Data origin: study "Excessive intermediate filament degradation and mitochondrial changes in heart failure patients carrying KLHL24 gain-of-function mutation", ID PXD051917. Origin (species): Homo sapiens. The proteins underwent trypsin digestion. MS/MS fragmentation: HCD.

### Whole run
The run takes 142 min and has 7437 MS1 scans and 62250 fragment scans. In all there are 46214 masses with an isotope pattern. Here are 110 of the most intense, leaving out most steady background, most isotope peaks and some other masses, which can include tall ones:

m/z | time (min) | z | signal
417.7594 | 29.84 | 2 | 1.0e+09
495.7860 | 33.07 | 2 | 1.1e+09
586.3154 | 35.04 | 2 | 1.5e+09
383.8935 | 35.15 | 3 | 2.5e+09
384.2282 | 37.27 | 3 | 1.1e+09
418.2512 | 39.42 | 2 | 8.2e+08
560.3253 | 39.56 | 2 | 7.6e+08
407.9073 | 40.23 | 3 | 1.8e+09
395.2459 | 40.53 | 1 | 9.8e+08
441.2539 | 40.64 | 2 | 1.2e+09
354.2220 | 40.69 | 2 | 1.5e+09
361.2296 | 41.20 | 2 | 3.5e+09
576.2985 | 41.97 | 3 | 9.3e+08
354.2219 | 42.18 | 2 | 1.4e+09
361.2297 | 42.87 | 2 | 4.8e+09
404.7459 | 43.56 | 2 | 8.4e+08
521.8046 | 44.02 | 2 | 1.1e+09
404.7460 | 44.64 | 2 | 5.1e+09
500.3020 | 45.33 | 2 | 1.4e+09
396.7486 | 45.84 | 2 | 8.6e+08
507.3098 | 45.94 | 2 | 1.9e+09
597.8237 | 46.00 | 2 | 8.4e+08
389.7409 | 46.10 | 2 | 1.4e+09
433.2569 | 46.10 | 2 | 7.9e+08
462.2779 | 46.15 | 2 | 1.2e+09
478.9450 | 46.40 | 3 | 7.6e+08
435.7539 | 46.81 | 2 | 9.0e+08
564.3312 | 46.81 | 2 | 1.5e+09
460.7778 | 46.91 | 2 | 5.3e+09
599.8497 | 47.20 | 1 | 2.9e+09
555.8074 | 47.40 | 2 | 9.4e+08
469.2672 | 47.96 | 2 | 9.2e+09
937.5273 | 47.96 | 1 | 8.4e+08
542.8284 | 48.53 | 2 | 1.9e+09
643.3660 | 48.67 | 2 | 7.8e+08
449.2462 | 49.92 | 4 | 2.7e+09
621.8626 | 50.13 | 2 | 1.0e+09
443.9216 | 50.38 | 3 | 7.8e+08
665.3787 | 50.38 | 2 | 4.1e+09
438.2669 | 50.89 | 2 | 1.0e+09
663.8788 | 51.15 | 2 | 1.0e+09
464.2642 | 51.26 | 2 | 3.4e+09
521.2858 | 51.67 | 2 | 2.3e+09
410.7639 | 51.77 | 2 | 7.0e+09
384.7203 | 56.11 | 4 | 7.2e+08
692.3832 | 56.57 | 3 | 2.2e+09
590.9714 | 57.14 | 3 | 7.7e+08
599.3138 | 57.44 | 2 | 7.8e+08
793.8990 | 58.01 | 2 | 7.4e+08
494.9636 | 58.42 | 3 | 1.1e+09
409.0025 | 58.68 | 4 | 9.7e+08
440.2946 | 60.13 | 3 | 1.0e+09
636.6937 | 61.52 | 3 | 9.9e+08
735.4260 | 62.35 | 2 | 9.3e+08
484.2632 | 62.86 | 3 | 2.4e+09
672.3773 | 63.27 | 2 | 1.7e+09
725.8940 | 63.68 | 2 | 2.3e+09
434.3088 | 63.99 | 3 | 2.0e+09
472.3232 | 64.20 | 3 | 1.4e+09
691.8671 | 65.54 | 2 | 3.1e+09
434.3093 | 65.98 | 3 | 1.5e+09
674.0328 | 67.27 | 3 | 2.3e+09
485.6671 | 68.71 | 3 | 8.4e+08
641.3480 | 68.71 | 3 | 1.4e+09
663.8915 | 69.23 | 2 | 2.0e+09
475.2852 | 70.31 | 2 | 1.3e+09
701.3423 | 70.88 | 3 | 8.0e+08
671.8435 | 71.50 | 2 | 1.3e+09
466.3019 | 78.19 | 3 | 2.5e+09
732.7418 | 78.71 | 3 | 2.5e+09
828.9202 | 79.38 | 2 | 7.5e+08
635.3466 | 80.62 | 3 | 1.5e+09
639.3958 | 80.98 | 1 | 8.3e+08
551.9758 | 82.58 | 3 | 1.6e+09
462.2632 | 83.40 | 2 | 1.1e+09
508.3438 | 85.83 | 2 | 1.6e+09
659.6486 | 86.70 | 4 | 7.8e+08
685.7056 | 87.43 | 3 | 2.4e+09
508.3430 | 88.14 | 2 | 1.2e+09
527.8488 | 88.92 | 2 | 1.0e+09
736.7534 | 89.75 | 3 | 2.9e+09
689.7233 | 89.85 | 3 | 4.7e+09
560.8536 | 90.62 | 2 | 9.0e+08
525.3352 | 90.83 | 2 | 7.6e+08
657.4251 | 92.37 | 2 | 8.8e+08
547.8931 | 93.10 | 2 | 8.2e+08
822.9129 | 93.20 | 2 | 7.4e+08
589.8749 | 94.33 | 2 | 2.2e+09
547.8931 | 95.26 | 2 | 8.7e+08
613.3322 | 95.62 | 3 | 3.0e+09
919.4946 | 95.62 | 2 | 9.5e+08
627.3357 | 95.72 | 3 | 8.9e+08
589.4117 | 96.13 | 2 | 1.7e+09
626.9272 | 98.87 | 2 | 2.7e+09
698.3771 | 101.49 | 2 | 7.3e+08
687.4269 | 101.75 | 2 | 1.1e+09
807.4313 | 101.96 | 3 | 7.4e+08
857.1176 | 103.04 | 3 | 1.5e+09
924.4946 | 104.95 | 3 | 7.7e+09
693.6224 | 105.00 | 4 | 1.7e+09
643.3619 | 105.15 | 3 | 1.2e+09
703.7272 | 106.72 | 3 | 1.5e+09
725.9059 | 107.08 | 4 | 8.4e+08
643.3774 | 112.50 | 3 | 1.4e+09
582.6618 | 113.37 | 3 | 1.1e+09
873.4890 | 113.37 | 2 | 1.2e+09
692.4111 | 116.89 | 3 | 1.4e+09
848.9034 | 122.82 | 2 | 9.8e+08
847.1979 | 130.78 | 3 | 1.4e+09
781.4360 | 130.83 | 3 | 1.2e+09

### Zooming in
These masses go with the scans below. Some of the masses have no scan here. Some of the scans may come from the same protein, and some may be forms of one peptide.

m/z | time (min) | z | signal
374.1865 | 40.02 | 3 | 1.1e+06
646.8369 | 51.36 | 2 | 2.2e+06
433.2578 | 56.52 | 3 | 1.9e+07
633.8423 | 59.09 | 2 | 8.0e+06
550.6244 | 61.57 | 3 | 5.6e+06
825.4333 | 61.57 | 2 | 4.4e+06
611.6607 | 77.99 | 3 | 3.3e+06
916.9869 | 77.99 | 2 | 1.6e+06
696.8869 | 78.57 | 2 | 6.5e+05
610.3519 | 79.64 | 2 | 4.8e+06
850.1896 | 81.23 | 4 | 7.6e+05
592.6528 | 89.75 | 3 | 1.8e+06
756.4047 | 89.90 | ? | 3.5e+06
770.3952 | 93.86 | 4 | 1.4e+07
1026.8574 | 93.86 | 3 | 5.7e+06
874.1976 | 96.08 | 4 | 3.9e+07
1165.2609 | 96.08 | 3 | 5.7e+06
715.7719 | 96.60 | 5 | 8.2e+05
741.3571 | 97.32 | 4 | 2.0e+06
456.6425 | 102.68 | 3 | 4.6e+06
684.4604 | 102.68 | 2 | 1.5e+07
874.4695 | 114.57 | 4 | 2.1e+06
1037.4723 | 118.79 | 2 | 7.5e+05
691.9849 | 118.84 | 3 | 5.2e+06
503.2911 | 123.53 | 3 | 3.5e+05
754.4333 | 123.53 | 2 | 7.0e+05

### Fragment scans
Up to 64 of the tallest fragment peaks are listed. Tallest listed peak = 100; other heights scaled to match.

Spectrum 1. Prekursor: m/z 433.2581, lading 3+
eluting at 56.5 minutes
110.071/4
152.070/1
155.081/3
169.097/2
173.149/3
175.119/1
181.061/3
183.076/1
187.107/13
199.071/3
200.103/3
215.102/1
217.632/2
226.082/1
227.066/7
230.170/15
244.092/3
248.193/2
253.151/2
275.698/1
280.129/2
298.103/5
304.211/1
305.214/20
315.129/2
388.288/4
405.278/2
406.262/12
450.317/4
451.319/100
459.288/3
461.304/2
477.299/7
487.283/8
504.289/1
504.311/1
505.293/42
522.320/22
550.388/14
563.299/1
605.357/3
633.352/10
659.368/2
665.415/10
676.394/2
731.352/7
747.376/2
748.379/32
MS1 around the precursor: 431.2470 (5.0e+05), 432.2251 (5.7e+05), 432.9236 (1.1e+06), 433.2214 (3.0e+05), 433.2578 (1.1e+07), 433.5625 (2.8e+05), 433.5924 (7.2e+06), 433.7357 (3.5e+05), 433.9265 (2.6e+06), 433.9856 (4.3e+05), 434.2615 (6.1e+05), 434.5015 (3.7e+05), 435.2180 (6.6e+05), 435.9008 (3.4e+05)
Peak identities: nothing assigned
Hits: unknown

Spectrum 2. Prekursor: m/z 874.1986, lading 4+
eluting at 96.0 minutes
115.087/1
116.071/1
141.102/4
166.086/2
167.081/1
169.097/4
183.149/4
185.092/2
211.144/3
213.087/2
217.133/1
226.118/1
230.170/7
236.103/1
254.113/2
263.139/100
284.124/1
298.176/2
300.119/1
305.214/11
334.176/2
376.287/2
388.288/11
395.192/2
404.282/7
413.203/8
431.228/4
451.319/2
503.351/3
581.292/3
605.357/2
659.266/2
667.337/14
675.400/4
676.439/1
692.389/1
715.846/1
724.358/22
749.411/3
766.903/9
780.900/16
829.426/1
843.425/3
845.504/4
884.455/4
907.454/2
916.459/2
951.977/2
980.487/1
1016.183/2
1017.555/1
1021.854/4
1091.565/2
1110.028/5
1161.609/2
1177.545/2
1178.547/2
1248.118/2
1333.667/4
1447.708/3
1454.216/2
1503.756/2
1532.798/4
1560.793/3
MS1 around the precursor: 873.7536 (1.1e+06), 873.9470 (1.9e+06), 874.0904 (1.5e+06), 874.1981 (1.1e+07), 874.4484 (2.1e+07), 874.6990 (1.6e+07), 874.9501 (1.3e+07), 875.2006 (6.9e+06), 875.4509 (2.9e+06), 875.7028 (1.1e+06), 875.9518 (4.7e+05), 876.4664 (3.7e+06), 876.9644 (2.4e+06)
Peak identities:
166.086 y1
263.139 y2
334.176 y3
431.228 y4
843.425 y8
404.282 b1
503.351 b2
675.400 b4
1333.667 b10
667.337 b10 2+
1447.708 b11
724.358 b11 2+
1560.793 b12
780.900 b12 2+
829.426 b13 2+
916.459 b15 2+
951.977 b16 2+
980.487 b17 2+
1110.028 b20 2+
884.455 b21 3+
1021.854 b25 3+
715.846 b11-NH3 2+
907.454 b15-H2O 2+
376.287 a1
1532.798 a12
141.102 int. PA-CO
167.081 int. PS-H2O
169.097 int. PA
183.149 int. LP-CO
185.092 int. PS
211.144 int. LP
213.087 int. DP
284.124 int. DPA
298.176 int. LPS
300.119 int. SDP
413.203 int. PLSD
581.292 int. PLSDPA
605.357 int. GDK[TMTpro]
692.389 int. SGDK[TMTpro]
305.214 cleaved tag
Hits:
- [TMTpro]-VVGDRENGSDNLPSSAGSGDK[TMTpro]PLSDPAPF (99%)
Source protein: Tumor protein D54 (TPD52L2, O43399)

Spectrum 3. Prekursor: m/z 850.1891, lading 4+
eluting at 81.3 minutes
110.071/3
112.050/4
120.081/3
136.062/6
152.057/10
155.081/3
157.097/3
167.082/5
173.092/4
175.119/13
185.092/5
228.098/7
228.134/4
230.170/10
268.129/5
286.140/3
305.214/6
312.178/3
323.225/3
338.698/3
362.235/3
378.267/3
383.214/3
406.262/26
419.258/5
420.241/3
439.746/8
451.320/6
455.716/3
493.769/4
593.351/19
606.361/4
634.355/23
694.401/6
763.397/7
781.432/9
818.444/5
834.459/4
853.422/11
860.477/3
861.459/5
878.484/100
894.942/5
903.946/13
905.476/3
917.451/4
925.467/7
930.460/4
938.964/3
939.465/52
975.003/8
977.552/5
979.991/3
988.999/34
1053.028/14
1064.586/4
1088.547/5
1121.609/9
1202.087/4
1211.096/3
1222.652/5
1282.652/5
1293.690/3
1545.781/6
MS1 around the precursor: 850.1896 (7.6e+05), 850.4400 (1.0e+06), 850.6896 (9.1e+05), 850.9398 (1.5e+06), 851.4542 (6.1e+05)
Peak identities:
175.119 y1
312.178 y2
383.214 y3
593.351 y5
694.401 y6
781.432 y7
878.484 y8
439.746 y8 2+
977.552 y9
1064.586 y10
1121.609 y11
1222.652 y12
1293.690 y13
406.262 b1
634.355 b3
818.444 b5
905.476 b6
853.422 b13 2+
903.946 b14 2+
939.465 b15 2+
988.999 b16 2+
1053.028 b17 2+
1088.547 b18 2+
1211.096 b21 2+
338.698 y6-H2O 2+
860.477 y8-H2O
861.459 y8-NH3
894.942 b14-H2O 2+
930.460 b15-H2O 2+
979.991 b16-H2O 2+
1202.087 b21-H2O 2+
378.267 a1
606.361 a3
155.081 int. TA-H2O
157.097 int. PS-CO
167.082 int. PS-H2O
173.092 int. TA
185.092 int. PS
228.134 int. VQ
268.129 int. PST-H2O
286.140 int. PST
110.071 immonium H
305.214 cleaved tag
Hits:
- [TMTpro]-TPMPSSVEAERTDTAVQATGSVPSTPIAHR (99%)
Source protein: Nuclear distribution protein nudE homolog 1 (NDE1, Q9NXR1)

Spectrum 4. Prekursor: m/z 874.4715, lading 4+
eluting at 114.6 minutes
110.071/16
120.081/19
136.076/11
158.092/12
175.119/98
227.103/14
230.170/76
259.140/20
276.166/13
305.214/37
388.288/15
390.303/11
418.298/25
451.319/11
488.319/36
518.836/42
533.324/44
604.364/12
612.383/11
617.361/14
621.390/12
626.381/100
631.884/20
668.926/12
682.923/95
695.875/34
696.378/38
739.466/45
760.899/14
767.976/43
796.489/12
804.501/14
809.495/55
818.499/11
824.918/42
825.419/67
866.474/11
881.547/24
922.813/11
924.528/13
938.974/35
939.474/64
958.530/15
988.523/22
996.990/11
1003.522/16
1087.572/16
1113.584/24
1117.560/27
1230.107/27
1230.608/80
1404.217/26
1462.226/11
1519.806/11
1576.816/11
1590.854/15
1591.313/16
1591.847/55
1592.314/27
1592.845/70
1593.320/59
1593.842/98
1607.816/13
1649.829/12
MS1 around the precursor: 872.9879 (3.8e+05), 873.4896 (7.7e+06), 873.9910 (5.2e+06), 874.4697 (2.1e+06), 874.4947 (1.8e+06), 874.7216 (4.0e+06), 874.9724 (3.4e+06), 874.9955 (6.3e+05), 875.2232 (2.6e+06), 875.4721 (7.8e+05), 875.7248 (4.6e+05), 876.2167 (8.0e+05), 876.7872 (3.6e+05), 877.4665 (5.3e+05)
Peak identities:
175.119 y1
276.166 y2
488.319 y4
617.361 y5
958.530 y8
1087.572 y9
695.875 y11 2+
824.918 y13 2+
938.974 y15 2+
1230.107 y20 2+
418.298 b1
533.324 b2
604.364 b3
518.836 b4 2+
631.884 b6 2+
158.092 y1-NH3
259.140 y2-NH3
390.303 a1
120.081 immonium F
305.214 cleaved tag
696.378 y11 2+ M+1
825.419 y13 2+ M+1
939.474 y15 2+ M+1
Hits:
- [TMTpro]-LDAK[TMTpro]PELQDLDEEFRENNIEIVTR (99%)
Source protein: WASH complex subunit 5 (WASHC5, Q12768)

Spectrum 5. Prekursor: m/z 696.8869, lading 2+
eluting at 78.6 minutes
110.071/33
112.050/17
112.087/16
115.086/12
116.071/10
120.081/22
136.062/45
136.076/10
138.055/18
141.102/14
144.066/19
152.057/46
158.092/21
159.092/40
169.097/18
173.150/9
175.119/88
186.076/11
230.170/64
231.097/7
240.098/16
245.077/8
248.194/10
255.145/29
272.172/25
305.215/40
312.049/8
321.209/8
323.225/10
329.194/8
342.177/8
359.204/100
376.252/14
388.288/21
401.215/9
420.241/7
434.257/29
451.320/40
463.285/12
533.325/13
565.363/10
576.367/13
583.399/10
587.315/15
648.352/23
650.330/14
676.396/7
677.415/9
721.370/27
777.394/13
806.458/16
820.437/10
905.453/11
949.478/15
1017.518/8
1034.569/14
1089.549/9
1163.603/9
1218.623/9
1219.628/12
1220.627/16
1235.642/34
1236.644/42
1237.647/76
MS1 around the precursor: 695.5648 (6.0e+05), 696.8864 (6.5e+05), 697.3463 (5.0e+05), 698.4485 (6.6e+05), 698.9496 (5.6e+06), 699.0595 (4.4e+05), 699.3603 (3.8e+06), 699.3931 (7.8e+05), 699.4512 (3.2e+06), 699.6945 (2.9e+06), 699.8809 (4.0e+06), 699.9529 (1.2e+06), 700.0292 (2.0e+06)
Peak identities:
175.119 y1
272.172 y2
359.204 y3
587.315 y5
1017.518 y9
376.252 b1
463.285 b2
576.367 b3
677.415 b4
806.458 b5
1034.569 b7
158.092 y1-NH3
255.145 y2-NH3
342.177 y3-NH3
112.087 immonium R-NH3
305.215 cleaved tag
Hits:
- [TMTpro]-ASLTELDSPR (99%)
Source protein: Cell cycle checkpoint protein RAD17 (RAD17, O75943)

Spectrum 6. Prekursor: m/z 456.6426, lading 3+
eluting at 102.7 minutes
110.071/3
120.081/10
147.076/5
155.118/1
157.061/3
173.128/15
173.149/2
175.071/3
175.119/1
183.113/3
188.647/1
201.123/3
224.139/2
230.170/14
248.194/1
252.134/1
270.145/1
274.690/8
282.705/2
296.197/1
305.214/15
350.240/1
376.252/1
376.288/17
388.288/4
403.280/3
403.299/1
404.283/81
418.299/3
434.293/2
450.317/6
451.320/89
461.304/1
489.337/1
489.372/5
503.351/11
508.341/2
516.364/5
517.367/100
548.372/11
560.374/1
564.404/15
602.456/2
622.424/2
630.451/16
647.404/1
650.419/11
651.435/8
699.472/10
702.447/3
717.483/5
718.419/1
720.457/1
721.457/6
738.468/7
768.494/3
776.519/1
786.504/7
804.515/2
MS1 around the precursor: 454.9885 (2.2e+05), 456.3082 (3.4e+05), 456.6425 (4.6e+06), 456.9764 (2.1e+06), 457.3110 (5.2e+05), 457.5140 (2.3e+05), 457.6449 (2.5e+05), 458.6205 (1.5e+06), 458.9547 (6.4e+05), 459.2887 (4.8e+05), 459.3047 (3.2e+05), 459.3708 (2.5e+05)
Peak identities:
451.320 y1
564.404 y2
282.705 y2 2+
651.435 y3
738.468 y4
404.283 b1
517.367 b2
630.451 b3
717.483 b4
804.515 b5
434.293 y1-NH3
720.457 y4-H2O
699.472 b4-H2O
786.504 b5-H2O
376.288 a1
489.372 a2
602.456 a3
776.519 a5
147.076 int. SS-CO
157.061 int. SS-H2O
173.128 int. IS-CO
175.071 int. SS
183.113 int. IS-H2O
201.123 int. IS
305.214 cleaved tag
Hits:
- [TMTpro]-VLISSLK[TMTpro] (50%)
- [TMTpro]-VILSSLK[TMTpro] (50%)
These differ only by I and L, which have the same mass.
Source protein: Cleavage and polyadenylation specificity factor subunit 7 (CPSF7, Q8N684) (or a close relative)

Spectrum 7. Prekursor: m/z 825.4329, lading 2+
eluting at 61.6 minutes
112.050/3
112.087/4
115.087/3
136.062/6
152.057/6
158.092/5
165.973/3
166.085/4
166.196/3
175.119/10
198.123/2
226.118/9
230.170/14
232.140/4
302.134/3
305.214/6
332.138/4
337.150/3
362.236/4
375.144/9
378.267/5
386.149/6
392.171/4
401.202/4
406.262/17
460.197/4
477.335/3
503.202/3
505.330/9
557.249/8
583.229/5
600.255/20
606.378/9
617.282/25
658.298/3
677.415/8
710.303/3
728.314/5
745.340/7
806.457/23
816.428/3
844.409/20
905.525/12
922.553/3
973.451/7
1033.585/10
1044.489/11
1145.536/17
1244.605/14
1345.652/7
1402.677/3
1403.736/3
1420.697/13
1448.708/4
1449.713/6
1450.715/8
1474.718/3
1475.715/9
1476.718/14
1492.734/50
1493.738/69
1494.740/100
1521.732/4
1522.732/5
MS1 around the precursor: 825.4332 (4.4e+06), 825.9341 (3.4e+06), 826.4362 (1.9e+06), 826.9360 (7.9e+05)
Peak identities:
175.119 y1
232.140 y2
392.171 y3
617.282 y5
745.340 y6
844.409 y7
973.451 y8
1044.489 y9
1145.536 y10
1244.605 y11
406.262 b1
505.330 b2
606.378 b3
677.415 b4
806.457 b5
905.525 b6
1033.585 b7
158.092 y1-NH3
375.144 y3-NH3
503.202 y4-NH3
600.255 y5-NH3
728.314 y6-NH3
378.267 a1
477.335 a2
816.428 p-H2O 2+
302.134 int. TAE
386.149 int. PQC[Carbamidomethyl]
401.202 int. VTAE
112.087 immonium R-NH3
305.214 cleaved tag
Hits:
- [TMTpro]-TVTAEVQPQC[Carbamidomethyl]GR (99%)
Source protein: Prolyl 3-hydroxylase 1 (P3H1, Q32P28)

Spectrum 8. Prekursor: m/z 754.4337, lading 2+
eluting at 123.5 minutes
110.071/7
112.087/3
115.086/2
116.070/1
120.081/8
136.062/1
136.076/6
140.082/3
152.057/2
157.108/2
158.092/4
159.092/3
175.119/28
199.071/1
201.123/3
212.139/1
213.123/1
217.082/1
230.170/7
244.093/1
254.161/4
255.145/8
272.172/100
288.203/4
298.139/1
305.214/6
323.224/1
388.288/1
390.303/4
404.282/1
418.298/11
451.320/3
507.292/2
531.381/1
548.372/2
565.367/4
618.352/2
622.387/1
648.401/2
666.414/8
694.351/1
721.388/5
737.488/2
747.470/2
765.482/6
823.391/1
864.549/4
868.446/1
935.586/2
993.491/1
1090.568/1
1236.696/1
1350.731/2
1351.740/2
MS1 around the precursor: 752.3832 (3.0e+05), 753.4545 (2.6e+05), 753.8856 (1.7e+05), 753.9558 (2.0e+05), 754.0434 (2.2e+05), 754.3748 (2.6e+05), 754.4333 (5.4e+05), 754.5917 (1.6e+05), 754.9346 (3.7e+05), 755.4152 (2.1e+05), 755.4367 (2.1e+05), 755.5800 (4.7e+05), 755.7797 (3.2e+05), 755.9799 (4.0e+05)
Peak identities:
175.119 y1
272.172 y2
1090.568 y9
418.298 b1
565.367 b2
666.414 b3
765.482 b4
864.549 b5
935.586 b6
1236.696 b8
157.108 y1-H2O
158.092 y1-NH3
254.161 y2-H2O
255.145 y2-NH3
648.401 b3-H2O
747.470 b4-H2O
390.303 a1
737.488 a4
201.123 int. TV
112.087 immonium R-NH3
120.081 immonium F
159.092 immonium W
305.214 cleaved tag
Hits:
- [TMTpro]-LFTVVAWDPR (99%)
Source protein: Serine hydrolase BPHL (BPHL, Q86WA6)

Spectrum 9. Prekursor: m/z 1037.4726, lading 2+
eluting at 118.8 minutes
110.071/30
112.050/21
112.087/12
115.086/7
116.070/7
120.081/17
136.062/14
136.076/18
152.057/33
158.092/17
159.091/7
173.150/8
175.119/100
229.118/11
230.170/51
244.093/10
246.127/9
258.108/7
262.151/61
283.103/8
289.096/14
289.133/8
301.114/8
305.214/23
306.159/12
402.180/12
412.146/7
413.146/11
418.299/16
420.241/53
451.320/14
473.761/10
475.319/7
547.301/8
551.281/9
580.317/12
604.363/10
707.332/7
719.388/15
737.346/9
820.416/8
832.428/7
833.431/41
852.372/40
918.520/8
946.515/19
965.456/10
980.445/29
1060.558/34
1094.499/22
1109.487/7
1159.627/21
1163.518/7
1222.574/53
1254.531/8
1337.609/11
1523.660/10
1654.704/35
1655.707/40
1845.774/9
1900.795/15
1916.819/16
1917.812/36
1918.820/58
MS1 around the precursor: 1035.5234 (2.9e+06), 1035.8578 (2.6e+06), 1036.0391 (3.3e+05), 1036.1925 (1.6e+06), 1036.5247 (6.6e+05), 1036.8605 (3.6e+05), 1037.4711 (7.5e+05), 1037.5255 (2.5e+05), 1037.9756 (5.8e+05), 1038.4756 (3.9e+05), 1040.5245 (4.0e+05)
Peak identities:
175.119 y1
306.159 y2
547.301 y4
707.332 y5
820.416 y6
980.445 y7
1109.487 y8
1222.574 y9
1337.609 y10
1523.660 y12
1654.704 y13
420.241 b1
551.281 b2
737.346 b4
852.372 b5
965.456 b6
1094.499 b7
1254.531 b8
1655.707 b11
158.092 y1-NH3
289.133 y2-NH3
229.118 int. DL
289.096 int. C[Carbamidomethyl]Q
402.180 int. LC[Carbamidomethyl]Q
112.087 immonium R-NH3
305.214 cleaved tag
Hits:
- [TMTpro]-DMGEDLEC[Carbamidomethyl]LC[Carbamidomethyl]QIMR (99%)
Source protein: Eukaryotic translation initiation factor 4 gamma 2 (EIF4G2, P78344)

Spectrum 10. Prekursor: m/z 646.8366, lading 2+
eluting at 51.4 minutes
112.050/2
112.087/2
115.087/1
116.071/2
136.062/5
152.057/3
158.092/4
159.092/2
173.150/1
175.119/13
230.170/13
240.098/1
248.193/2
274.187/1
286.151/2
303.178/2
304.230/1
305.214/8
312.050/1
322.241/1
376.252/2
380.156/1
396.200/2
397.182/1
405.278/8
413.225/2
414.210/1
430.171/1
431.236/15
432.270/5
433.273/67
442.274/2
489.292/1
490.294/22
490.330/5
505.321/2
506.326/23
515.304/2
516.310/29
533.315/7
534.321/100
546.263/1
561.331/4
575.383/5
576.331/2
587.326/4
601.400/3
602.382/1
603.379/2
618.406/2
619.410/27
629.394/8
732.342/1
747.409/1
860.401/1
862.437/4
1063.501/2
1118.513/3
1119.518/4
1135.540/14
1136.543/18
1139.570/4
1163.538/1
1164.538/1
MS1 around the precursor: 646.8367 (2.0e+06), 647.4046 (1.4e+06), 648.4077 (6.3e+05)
Peak identities:
175.119 y1
303.178 y2
431.236 y3
546.263 y4
732.342 y5
860.401 y6
433.273 b1
561.331 b2
747.409 b3
862.437 b4
158.092 y1-NH3
286.151 y2-NH3
413.225 y3-H2O
414.210 y3-NH3
405.278 a1
430.171 int. QWD
112.087 immonium R-NH3
159.092 immonium W
305.214 cleaved tag
Hits:
- [TMTpro]-QQWDQQR (90%)
Source protein: Protein PET117 homolog, mitochondrial (PET117, Q6UWS5)

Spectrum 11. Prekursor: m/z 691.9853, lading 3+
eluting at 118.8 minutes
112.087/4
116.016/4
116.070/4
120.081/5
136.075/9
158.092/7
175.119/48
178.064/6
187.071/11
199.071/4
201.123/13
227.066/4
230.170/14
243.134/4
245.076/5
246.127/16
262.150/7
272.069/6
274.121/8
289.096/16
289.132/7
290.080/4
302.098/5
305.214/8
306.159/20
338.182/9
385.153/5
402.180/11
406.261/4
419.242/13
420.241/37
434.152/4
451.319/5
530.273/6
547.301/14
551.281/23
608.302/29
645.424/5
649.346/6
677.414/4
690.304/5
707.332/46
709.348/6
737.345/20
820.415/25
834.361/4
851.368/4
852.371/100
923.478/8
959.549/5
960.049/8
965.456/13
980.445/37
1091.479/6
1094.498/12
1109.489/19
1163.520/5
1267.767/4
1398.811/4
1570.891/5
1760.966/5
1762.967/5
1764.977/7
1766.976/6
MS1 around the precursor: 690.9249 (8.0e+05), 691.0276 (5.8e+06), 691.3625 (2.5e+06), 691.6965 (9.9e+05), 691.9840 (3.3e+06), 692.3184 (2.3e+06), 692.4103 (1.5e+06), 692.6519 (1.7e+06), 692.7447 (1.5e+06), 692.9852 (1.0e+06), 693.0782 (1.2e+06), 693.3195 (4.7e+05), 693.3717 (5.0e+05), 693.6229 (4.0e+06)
The same neutral mass as scan 9, in a different charge state and at about the same time. The peaks in common include that scan's b7, y1, y2, y4, y5, y6, y7 and y8.
Peak identities:
175.119 y1
306.159 y2
419.242 y3
547.301 y4
707.332 y5
820.415 y6
980.445 y7
1109.489 y8
420.241 b1
551.281 b2
608.302 b3
737.345 b4
852.371 b5
965.456 b6
1094.498 b7
158.092 y1-NH3
289.132 y2-NH3
530.273 y4-NH3
690.304 y5-NH3
1091.479 y8-H2O
834.361 b5-H2O
709.348 a4
187.071 int. GE
227.066 int. ED-H2O
243.134 int. LE
245.076 int. ED
246.127 int. C[Carbamidomethyl]L-CO
272.069 int. EC[Carbamidomethyl]-H2O
274.121 int. C[Carbamidomethyl]L
289.096 int. C[Carbamidomethyl]Q
290.080 int. EC[Carbamidomethyl]
302.098 int. GED
402.180 int. LC[Carbamidomethyl]Q
434.152 int. C[Carbamidomethyl]LC[Carbamidomethyl]
112.087 immonium R-NH3
305.214 cleaved tag
Hits:
- [TMTpro]-DMGEDLEC[Carbamidomethyl]LC[Carbamidomethyl]QIMR (99%)
Source protein: Eukaryotic translation initiation factor 4 gamma 2 (EIF4G2, P78344)
Another precursor seems to contribute: [TMTpro]-TVTAMDVVYALK[TMTpro]R (3+), giving b4 677.414, b6 923.478, y8 1267.767, y9 1398.811, y11 1570.891

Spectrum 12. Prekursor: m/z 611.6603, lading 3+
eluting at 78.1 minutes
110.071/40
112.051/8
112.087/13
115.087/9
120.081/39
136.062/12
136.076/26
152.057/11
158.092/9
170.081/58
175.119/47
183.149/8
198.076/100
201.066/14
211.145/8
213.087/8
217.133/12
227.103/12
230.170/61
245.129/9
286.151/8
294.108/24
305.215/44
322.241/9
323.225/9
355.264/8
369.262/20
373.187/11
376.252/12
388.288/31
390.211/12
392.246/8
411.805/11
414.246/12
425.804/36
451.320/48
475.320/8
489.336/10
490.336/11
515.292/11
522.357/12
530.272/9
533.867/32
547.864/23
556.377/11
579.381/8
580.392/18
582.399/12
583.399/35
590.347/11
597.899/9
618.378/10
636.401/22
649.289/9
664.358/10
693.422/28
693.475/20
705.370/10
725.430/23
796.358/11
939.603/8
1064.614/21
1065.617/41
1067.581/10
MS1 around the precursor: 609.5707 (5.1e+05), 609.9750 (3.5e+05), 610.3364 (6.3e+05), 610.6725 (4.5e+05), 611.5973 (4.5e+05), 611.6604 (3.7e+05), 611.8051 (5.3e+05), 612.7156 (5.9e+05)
Peak identities:
175.119 y1
414.246 y4
515.292 y5
725.430 y7
475.320 b2
590.347 b3
705.370 b4
158.092 y1-NH3
112.087 immonium R-NH3
305.215 cleaved tag
Hits:
- [TMTpro]-GLDDSTGGTPLTPAAR (90%)
Source protein: Nuclear distribution protein nudE homolog 1 (NDE1, Q9NXR1)

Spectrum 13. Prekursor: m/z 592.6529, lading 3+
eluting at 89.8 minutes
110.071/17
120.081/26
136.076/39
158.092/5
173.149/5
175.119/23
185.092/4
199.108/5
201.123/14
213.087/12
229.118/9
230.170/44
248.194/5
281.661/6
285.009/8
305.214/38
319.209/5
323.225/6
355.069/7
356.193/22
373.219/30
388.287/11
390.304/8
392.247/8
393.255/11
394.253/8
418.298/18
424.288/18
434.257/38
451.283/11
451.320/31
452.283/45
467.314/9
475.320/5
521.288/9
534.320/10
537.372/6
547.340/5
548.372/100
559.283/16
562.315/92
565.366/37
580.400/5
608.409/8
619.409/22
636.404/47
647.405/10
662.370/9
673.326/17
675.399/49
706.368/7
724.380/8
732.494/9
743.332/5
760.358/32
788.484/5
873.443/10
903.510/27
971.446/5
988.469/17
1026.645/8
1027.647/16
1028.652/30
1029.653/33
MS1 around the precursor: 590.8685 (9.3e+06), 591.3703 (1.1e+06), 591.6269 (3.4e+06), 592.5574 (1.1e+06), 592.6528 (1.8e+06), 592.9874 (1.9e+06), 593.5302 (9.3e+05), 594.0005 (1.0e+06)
Peak identities:
175.119 y1
373.219 y3
559.283 y5
673.326 y6
760.358 y7
873.443 y8
988.469 y9
434.257 b1
562.315 b2
675.399 b3
788.484 b4
903.510 b5
158.092 y1-NH3
356.193 y3-NH3
743.332 y7-NH3
971.446 y9-NH3
534.320 a2
647.405 a3
305.214 cleaved tag
Hits:
- [TMTpro]-EQLLDLSNGEPTR (99%)
Source protein: Myocardial zonula adherens protein (MYZAP, P0CAP1)

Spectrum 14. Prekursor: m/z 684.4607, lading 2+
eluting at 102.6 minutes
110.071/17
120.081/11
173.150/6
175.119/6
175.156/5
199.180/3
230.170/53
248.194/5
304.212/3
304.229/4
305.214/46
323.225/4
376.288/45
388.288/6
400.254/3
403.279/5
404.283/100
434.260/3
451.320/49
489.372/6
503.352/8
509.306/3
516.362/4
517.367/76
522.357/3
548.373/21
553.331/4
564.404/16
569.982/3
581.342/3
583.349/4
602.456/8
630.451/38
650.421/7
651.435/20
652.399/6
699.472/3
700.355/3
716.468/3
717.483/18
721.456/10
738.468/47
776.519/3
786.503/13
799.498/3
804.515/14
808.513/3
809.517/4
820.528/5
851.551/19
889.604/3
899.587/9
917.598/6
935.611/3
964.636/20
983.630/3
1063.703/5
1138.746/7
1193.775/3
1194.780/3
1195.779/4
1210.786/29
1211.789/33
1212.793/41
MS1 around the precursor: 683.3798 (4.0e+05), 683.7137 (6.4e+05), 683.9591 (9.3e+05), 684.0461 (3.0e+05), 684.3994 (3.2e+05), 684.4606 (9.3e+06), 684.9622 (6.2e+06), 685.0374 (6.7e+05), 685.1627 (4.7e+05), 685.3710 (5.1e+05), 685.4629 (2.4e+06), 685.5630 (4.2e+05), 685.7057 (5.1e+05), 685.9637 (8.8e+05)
Peak identities:
451.320 y1
564.404 y2
651.435 y3
738.468 y4
851.551 y5
964.636 y6
404.283 b1
517.367 b2
630.451 b3
717.483 b4
804.515 b5
917.598 b6
699.472 b4-H2O
786.503 b5-H2O
899.587 b6-H2O
376.288 a1
489.372 a2
602.456 a3
776.519 a5
889.604 a6
305.214 cleaved tag
Hits:
- [TMTpro]-VLISSLK[TMTpro] (50%)
- [TMTpro]-VILSSLK[TMTpro] (50%)
These differ only by I and L, which have the same mass.
Source protein: Cleavage and polyadenylation specificity factor subunit 7 (CPSF7, Q8N684) (or a close relative)

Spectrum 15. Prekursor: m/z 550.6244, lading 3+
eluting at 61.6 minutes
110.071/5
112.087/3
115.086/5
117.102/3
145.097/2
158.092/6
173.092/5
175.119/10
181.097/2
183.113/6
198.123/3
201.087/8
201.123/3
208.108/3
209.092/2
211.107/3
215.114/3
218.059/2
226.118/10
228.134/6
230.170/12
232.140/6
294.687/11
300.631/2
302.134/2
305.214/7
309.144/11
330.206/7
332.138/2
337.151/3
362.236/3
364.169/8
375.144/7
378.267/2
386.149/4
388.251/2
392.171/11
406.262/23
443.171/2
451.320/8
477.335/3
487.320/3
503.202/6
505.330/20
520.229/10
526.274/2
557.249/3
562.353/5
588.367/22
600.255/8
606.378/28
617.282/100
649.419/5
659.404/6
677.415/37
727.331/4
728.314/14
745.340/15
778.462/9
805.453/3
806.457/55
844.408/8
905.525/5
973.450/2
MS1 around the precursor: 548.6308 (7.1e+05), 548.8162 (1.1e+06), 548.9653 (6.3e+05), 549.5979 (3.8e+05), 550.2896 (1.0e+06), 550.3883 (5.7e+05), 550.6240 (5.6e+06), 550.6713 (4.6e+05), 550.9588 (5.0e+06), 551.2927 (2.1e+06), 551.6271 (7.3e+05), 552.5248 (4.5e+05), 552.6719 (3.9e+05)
The same neutral mass as scan 7, in a different charge state and at about the same time. Recurring here: that scan's b6, y1, y2, y3, y5, y6, y7 and y8.
Peak identities:
175.119 y1
232.140 y2
392.171 y3
520.229 y4
617.282 y5
309.144 y5 2+
745.340 y6
844.408 y7
973.450 y8
406.262 b1
505.330 b2
606.378 b3
677.415 b4
806.457 b5
905.525 b6
158.092 y1-NH3
215.114 y2-NH3
375.144 y3-NH3
503.202 y4-NH3
600.255 y5-NH3
300.631 y5-NH3 2+
728.314 y6-NH3
487.320 b2-H2O
588.367 b3-H2O
659.404 b4-H2O
378.267 a1
477.335 a2
649.419 a4
778.462 a5
145.097 int. TA-CO
173.092 int. TA
183.113 int. VT-H2O
198.123 int. QP-CO
201.087 int. AE
201.123 int. VT
218.059 int. C[Carbamidomethyl]G
226.118 int. QP
228.134 int. VQ
302.134 int. TAE
386.149 int. PQC[Carbamidomethyl]
443.171 int. PQC[Carbamidomethyl]G
112.087 immonium R-NH3
305.214 cleaved tag
Hits:
- [TMTpro]-TVTAEVQPQC[Carbamidomethyl]GR (99%)
Source protein: Prolyl 3-hydroxylase 1 (P3H1, Q32P28)

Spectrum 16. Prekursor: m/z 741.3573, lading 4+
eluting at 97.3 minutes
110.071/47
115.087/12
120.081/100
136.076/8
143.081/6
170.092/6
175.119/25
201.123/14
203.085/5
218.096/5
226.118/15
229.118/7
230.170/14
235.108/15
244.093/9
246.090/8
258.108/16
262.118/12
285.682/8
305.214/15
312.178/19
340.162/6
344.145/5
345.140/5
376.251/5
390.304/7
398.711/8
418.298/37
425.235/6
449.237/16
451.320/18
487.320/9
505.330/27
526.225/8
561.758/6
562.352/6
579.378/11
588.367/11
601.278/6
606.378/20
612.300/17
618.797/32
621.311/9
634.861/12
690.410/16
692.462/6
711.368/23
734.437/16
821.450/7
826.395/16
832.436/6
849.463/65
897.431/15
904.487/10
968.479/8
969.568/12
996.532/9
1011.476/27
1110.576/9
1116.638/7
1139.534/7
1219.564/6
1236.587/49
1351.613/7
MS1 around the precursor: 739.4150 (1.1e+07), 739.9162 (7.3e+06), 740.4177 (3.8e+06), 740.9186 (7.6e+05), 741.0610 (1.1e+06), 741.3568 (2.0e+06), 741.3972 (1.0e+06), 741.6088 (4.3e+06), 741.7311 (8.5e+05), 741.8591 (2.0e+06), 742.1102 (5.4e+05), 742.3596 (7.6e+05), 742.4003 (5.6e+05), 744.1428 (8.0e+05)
Peak identities:
175.119 y1
312.178 y2
449.237 y3
612.300 y4
711.368 y5
826.395 y6
897.431 y7
1011.476 y8
1139.534 y9
1236.587 y10
618.797 y10 2+
1351.613 y11
418.298 b1
505.330 b2
606.378 b3
734.437 b4
849.463 b5
996.532 b6
1110.576 b7
561.758 y9-NH3 2+
1219.564 y10-NH3
487.320 b2-H2O
588.367 b3-H2O
832.436 b5-NH3
390.304 a1
115.087 int. AA-CO
143.081 int. AA
201.123 int. DI-CO
203.085 int. MA
218.096 int. NM-CO
226.118 int. PQ
229.118 int. DI
244.093 int. QD
246.090 int. NM
258.108 int. AAD
262.118 int. FN
340.162 int. PQN
344.145 int. DID
345.140 int. TQD
526.225 int. PQNAD
110.071 immonium H
120.081 immonium F
136.076 immonium Y
305.214 cleaved tag
Hits:
- [TMTpro]-LSTQDFNMAADIDPQNADVYHHR (99%)
Source protein: Mitochondrial import receptor subunit TOM70 (TOMM70, O94826)

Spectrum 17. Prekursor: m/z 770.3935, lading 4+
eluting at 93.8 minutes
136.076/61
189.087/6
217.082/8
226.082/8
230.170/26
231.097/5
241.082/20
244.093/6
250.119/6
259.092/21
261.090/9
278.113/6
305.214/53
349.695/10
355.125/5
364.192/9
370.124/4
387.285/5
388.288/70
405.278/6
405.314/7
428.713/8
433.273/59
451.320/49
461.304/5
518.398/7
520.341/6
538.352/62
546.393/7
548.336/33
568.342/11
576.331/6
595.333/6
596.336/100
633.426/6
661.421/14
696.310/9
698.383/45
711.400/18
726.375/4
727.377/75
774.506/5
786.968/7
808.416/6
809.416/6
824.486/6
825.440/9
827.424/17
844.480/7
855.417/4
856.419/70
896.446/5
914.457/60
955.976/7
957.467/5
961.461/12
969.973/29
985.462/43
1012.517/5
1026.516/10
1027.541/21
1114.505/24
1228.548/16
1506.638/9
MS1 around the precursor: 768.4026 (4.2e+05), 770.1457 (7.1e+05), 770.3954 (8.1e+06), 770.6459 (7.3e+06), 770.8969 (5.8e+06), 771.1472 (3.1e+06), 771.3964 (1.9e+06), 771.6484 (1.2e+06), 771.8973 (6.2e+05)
Peak identities:
451.320 y1
538.352 y2
698.383 y3
349.695 y3 2+
827.424 y4
914.457 y5
1027.541 y6
786.968 y8 2+
844.480 y9 2+
433.273 b1
596.336 b2
727.377 b3
856.419 b4
985.462 b5
1114.505 b6
1228.548 b7
1506.638 b9
969.973 b10 2+
1026.516 b11 2+
520.341 y2-H2O
809.416 y4-H2O
896.446 y5-H2O
961.461 b10-NH3 2+
405.278 a1
568.342 a2
957.467 a5
189.087 int. SE-CO
217.082 int. SE
226.082 int. EN-H2O
231.097 int. EE-CO
241.082 int. EE-H2O
244.093 int. EN
250.119 int. NY-CO
259.092 int. EE
261.090 int. ME
278.113 int. NY
518.398 int. K[TMTpro]I-CO
546.393 int. K[TMTpro]I
548.336 int. DK[TMTpro]
661.421 int. DK[TMTpro]I
711.400 int. YDK[TMTpro]
774.506 int. DK[TMTpro]II
824.486 int. YDK[TMTpro]I
825.440 int. NYDK[TMTpro]
136.076 immonium Y
305.214 cleaved tag
Hits:
- [TMTpro]-QYMEEENYDK[TMTpro]IISEC[Carbamidomethyl]SK[TMTpro] (99%)
Source protein: Mitochondrial import receptor subunit TOM70 (TOMM70, O94826)

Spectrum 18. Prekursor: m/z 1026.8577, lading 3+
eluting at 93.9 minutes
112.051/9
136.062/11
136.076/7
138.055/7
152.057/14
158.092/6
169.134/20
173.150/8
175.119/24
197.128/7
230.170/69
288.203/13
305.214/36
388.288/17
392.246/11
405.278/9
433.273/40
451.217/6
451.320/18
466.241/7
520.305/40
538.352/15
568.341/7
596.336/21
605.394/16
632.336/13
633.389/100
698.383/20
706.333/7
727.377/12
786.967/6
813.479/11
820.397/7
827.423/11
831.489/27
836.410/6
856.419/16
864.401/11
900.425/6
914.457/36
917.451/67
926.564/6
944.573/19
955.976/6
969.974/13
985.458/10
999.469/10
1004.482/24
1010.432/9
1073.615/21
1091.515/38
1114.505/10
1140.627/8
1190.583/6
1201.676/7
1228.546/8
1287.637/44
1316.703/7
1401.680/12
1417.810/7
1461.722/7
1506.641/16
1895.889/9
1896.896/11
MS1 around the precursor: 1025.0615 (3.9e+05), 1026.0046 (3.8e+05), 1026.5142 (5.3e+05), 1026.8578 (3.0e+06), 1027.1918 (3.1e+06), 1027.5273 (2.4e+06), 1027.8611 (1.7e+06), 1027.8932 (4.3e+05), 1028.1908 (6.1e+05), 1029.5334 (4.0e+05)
The same neutral mass as scan 17, in a different charge state and at about the same time. Shared peaks include scan 17's b9, b10 2+, y1, y2, y3, y4, y5 and y8 2+.
Peak identities:
451.320 y1
538.352 y2
698.383 y3
827.423 y4
914.457 y5
1140.627 y7
786.967 y8 2+
433.273 b1
596.336 b2
727.377 b3
856.419 b4
985.458 b5
1114.505 b6
1228.546 b7
1506.641 b9
969.974 b10 2+
405.278 a1
568.341 a2
136.076 immonium Y
305.214 cleaved tag
Hits:
- [TMTpro]-QYMEEENYDK[TMTpro]IISEC[Carbamidomethyl]SK[TMTpro] (99%)
Source protein: Mitochondrial import receptor subunit TOM70 (TOMM70, O94826)

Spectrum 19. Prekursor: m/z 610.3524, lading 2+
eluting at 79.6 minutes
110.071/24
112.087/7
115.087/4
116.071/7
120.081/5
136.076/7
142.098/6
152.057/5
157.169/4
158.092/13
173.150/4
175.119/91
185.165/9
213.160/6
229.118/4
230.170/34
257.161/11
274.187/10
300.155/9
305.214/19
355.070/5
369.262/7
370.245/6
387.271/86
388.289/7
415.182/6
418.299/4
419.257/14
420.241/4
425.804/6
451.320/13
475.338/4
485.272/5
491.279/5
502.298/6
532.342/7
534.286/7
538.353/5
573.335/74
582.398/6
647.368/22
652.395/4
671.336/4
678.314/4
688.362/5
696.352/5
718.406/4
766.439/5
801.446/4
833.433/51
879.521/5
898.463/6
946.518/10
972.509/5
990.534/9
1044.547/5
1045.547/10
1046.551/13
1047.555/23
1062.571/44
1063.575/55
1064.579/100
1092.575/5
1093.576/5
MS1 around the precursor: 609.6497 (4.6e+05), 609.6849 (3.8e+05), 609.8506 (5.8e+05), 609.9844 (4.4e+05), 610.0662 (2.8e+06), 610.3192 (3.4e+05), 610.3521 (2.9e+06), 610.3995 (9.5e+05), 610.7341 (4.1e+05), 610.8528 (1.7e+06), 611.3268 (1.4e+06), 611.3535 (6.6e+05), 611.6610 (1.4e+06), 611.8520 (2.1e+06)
Peak identities:
175.119 y1
274.187 y2
387.271 y3
502.298 y4
573.335 y5
688.362 y6
801.446 y7
419.257 b1
532.342 b2
647.368 b3
718.406 b4
833.433 b5
946.518 b6
158.092 y1-NH3
257.161 y2-NH3
369.262 y3-H2O
370.245 y3-NH3
485.272 y4-NH3
671.336 y6-NH3
185.165 int. LV-CO
213.160 int. LV
229.118 int. LD
300.155 int. LDA
415.182 int. LDAD
112.087 immonium R-NH3
305.214 cleaved tag
Hits:
- [TMTpro]-NLDADLVR (99%)
Source protein: Putative RNA-binding protein 15B (RBM15B, Q8NDT2)

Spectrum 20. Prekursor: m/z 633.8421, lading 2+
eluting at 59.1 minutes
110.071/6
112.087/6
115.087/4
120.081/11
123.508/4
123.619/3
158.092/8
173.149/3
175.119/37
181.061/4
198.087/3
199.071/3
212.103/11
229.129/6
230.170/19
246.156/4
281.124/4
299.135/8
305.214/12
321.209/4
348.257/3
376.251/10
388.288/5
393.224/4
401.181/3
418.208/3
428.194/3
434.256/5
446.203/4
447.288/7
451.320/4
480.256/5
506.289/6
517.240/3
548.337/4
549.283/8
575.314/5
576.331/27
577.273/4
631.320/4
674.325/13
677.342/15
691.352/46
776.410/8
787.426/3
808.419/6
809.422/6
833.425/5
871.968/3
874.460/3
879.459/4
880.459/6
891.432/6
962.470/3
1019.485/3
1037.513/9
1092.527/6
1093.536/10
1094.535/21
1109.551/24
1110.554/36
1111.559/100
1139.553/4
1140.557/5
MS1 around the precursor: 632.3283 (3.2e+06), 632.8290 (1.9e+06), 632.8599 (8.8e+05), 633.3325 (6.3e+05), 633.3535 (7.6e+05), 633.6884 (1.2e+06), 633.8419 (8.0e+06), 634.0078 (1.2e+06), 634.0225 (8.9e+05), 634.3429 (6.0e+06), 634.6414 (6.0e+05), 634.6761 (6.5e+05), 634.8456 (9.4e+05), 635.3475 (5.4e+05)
Peak identities:
175.119 y1
246.156 y2
393.224 y3
480.256 y4
691.352 y6
891.432 y8
376.251 b1
447.288 b2
576.331 b3
787.426 b5
874.460 b6
158.092 y1-NH3
229.129 y2-NH3
577.273 y5-NH3
674.325 y6-NH3
348.257 a1
548.337 a3
281.124 int. PNS-H2O
299.135 int. PNS
446.203 int. PNSF
517.240 int. PNSFA
112.087 immonium R-NH3
120.081 immonium F
305.214 cleaved tag
Hits:
- [TMTpro]-AAEPNSFAR (99%)
Source protein: F-box only protein 38 (FBXO38, Q6PIJ6)

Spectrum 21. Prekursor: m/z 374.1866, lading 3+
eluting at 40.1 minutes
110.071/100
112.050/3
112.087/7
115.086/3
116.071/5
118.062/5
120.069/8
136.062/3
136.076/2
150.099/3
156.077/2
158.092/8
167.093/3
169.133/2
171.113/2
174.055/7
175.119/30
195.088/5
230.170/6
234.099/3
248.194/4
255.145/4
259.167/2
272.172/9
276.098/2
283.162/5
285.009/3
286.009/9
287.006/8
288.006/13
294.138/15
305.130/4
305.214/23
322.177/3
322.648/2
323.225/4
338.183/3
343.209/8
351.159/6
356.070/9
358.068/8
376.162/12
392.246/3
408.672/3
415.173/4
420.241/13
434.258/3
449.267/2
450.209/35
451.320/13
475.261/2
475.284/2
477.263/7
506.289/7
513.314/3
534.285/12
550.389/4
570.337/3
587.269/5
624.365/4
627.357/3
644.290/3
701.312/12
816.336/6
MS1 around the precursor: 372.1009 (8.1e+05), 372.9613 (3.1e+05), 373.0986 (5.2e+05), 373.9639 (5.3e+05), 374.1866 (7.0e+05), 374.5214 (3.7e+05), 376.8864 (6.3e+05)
Peak identities: nothing assigned
Hits: unidentified

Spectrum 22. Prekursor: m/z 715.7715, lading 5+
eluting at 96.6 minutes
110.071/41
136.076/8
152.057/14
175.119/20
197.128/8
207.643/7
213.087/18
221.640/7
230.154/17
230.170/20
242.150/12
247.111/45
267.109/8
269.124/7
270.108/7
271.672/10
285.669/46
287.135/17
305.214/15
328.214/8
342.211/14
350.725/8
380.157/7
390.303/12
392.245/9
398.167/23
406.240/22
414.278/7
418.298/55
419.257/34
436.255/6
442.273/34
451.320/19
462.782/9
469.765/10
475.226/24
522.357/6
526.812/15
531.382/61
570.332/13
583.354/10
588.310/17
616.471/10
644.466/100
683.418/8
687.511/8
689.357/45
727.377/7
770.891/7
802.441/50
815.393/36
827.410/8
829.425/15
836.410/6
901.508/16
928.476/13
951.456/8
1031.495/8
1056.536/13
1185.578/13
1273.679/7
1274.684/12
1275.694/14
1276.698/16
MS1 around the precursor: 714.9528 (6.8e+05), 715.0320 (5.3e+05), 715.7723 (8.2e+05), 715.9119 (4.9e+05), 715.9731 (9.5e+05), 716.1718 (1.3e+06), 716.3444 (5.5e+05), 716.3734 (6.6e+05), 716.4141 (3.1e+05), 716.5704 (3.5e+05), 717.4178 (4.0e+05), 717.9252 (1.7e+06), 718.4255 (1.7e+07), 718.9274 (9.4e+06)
Peak identities:
175.119 y1
469.765 y5 2+
727.377 y10 2+
770.891 y11 2+
836.410 y12 2+
951.456 y14 2+
442.273 b1
221.640 b1 2+
570.332 b2
285.669 b2 2+
683.418 b3
342.211 b3 2+
406.240 b4 2+
462.782 b5 2+
526.812 b6 2+
583.354 b7 2+
287.135 y2-NH3
827.410 y12-H2O 2+
414.278 a1
110.071 immonium H
305.214 cleaved tag
Hits:
- [TMTpro]-HQLQLQLLEHETEMSGELTDSDK[TMTpro]ER (99%)
Source protein: Myocardial zonula adherens protein (MYZAP, P0CAP1)

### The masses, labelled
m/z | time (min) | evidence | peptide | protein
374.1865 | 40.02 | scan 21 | unknown | -
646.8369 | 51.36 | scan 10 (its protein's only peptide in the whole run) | [TMTpro]-QQWDQQR | PET117 (rests on one peptide)
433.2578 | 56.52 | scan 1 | unknown | -
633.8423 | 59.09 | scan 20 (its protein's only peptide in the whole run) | [TMTpro]-AAEPNSFAR | FBXO38 (rests on one peptide)
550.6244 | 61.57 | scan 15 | [TMTpro]-TVTAEVQPQC[Carbamidomethyl]GR | P3H1
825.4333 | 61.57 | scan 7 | [TMTpro]-TVTAEVQPQC[Carbamidomethyl]GR | P3H1
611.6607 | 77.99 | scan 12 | [TMTpro]-GLDDSTGGTPLTPAAR | NDE1
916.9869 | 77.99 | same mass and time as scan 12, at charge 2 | [TMTpro]-GLDDSTGGTPLTPAAR | NDE1
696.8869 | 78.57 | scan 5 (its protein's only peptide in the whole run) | [TMTpro]-ASLTELDSPR | RAD17 (rests on one peptide)
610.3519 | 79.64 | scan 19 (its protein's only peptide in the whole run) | [TMTpro]-NLDADLVR | RBM15B (rests on one peptide)
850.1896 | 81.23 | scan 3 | [TMTpro]-TPMPSSVEAERTDTAVQATGSVPSTPIAHR | NDE1
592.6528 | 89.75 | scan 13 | [TMTpro]-EQLLDLSNGEPTR | MYZAP
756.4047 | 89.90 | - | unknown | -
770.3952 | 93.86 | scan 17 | [TMTpro]-QYMEEENYDK[TMTpro]IISEC[Carbamidomethyl]SK[TMTpro] | TOMM70
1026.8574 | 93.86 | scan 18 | [TMTpro]-QYMEEENYDK[TMTpro]IISEC[Carbamidomethyl]SK[TMTpro] | TOMM70
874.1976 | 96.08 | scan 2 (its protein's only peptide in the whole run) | [TMTpro]-VVGDRENGSDNLPSSAGSGDK[TMTpro]PLSDPAPF | TPD52L2 (rests on one peptide)
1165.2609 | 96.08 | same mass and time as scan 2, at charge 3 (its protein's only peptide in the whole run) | [TMTpro]-VVGDRENGSDNLPSSAGSGDK[TMTpro]PLSDPAPF | TPD52L2 (rests on one peptide)
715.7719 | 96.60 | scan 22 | [TMTpro]-HQLQLQLLEHETEMSGELTDSDK[TMTpro]ER | MYZAP
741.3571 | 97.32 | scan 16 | [TMTpro]-LSTQDFNMAADIDPQNADVYHHR | TOMM70
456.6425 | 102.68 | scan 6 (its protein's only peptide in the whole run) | [TMTpro]-VLISSLK[TMTpro] (I or L uncertain) | CPSF7 (or a close relative) (rests on one peptide)
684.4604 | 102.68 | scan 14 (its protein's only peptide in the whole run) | [TMTpro]-VLISSLK[TMTpro] (I or L uncertain) | CPSF7 (or a close relative) (rests on one peptide)
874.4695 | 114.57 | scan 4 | [TMTpro]-LDAK[TMTpro]PELQDLDEEFRENNIEIVTR | WASHC5
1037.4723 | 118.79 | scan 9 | [TMTpro]-DMGEDLEC[Carbamidomethyl]LC[Carbamidomethyl]QIMR | EIF4G2
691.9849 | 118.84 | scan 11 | [TMTpro]-DMGEDLEC[Carbamidomethyl]LC[Carbamidomethyl]QIMR | EIF4G2
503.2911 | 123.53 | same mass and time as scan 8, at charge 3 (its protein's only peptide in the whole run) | [TMTpro]-LFTVVAWDPR | BPHL (rests on one peptide)
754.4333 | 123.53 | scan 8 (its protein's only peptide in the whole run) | [TMTpro]-LFTVVAWDPR | BPHL (rests on one peptide)

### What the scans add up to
- Scans 3 and 12: 2 peptides of Nuclear distribution protein nudE homolog 1 (NDE1, Q9NXR1). These scans cover residues 191-220 and 235-250 of its 335 residues.
- Scans 13 and 22: 2 peptides of Myocardial zonula adherens protein (MYZAP, P0CAP1). These scans cover residues 53-65 and 314-338 of its 466 residues.
- Scans 16, 17 and 18: 2 peptides of Mitochondrial import receptor subunit TOM70 (TOMM70, O94826). These scans cover residues 303-319 and 385-407 of its 608 residues.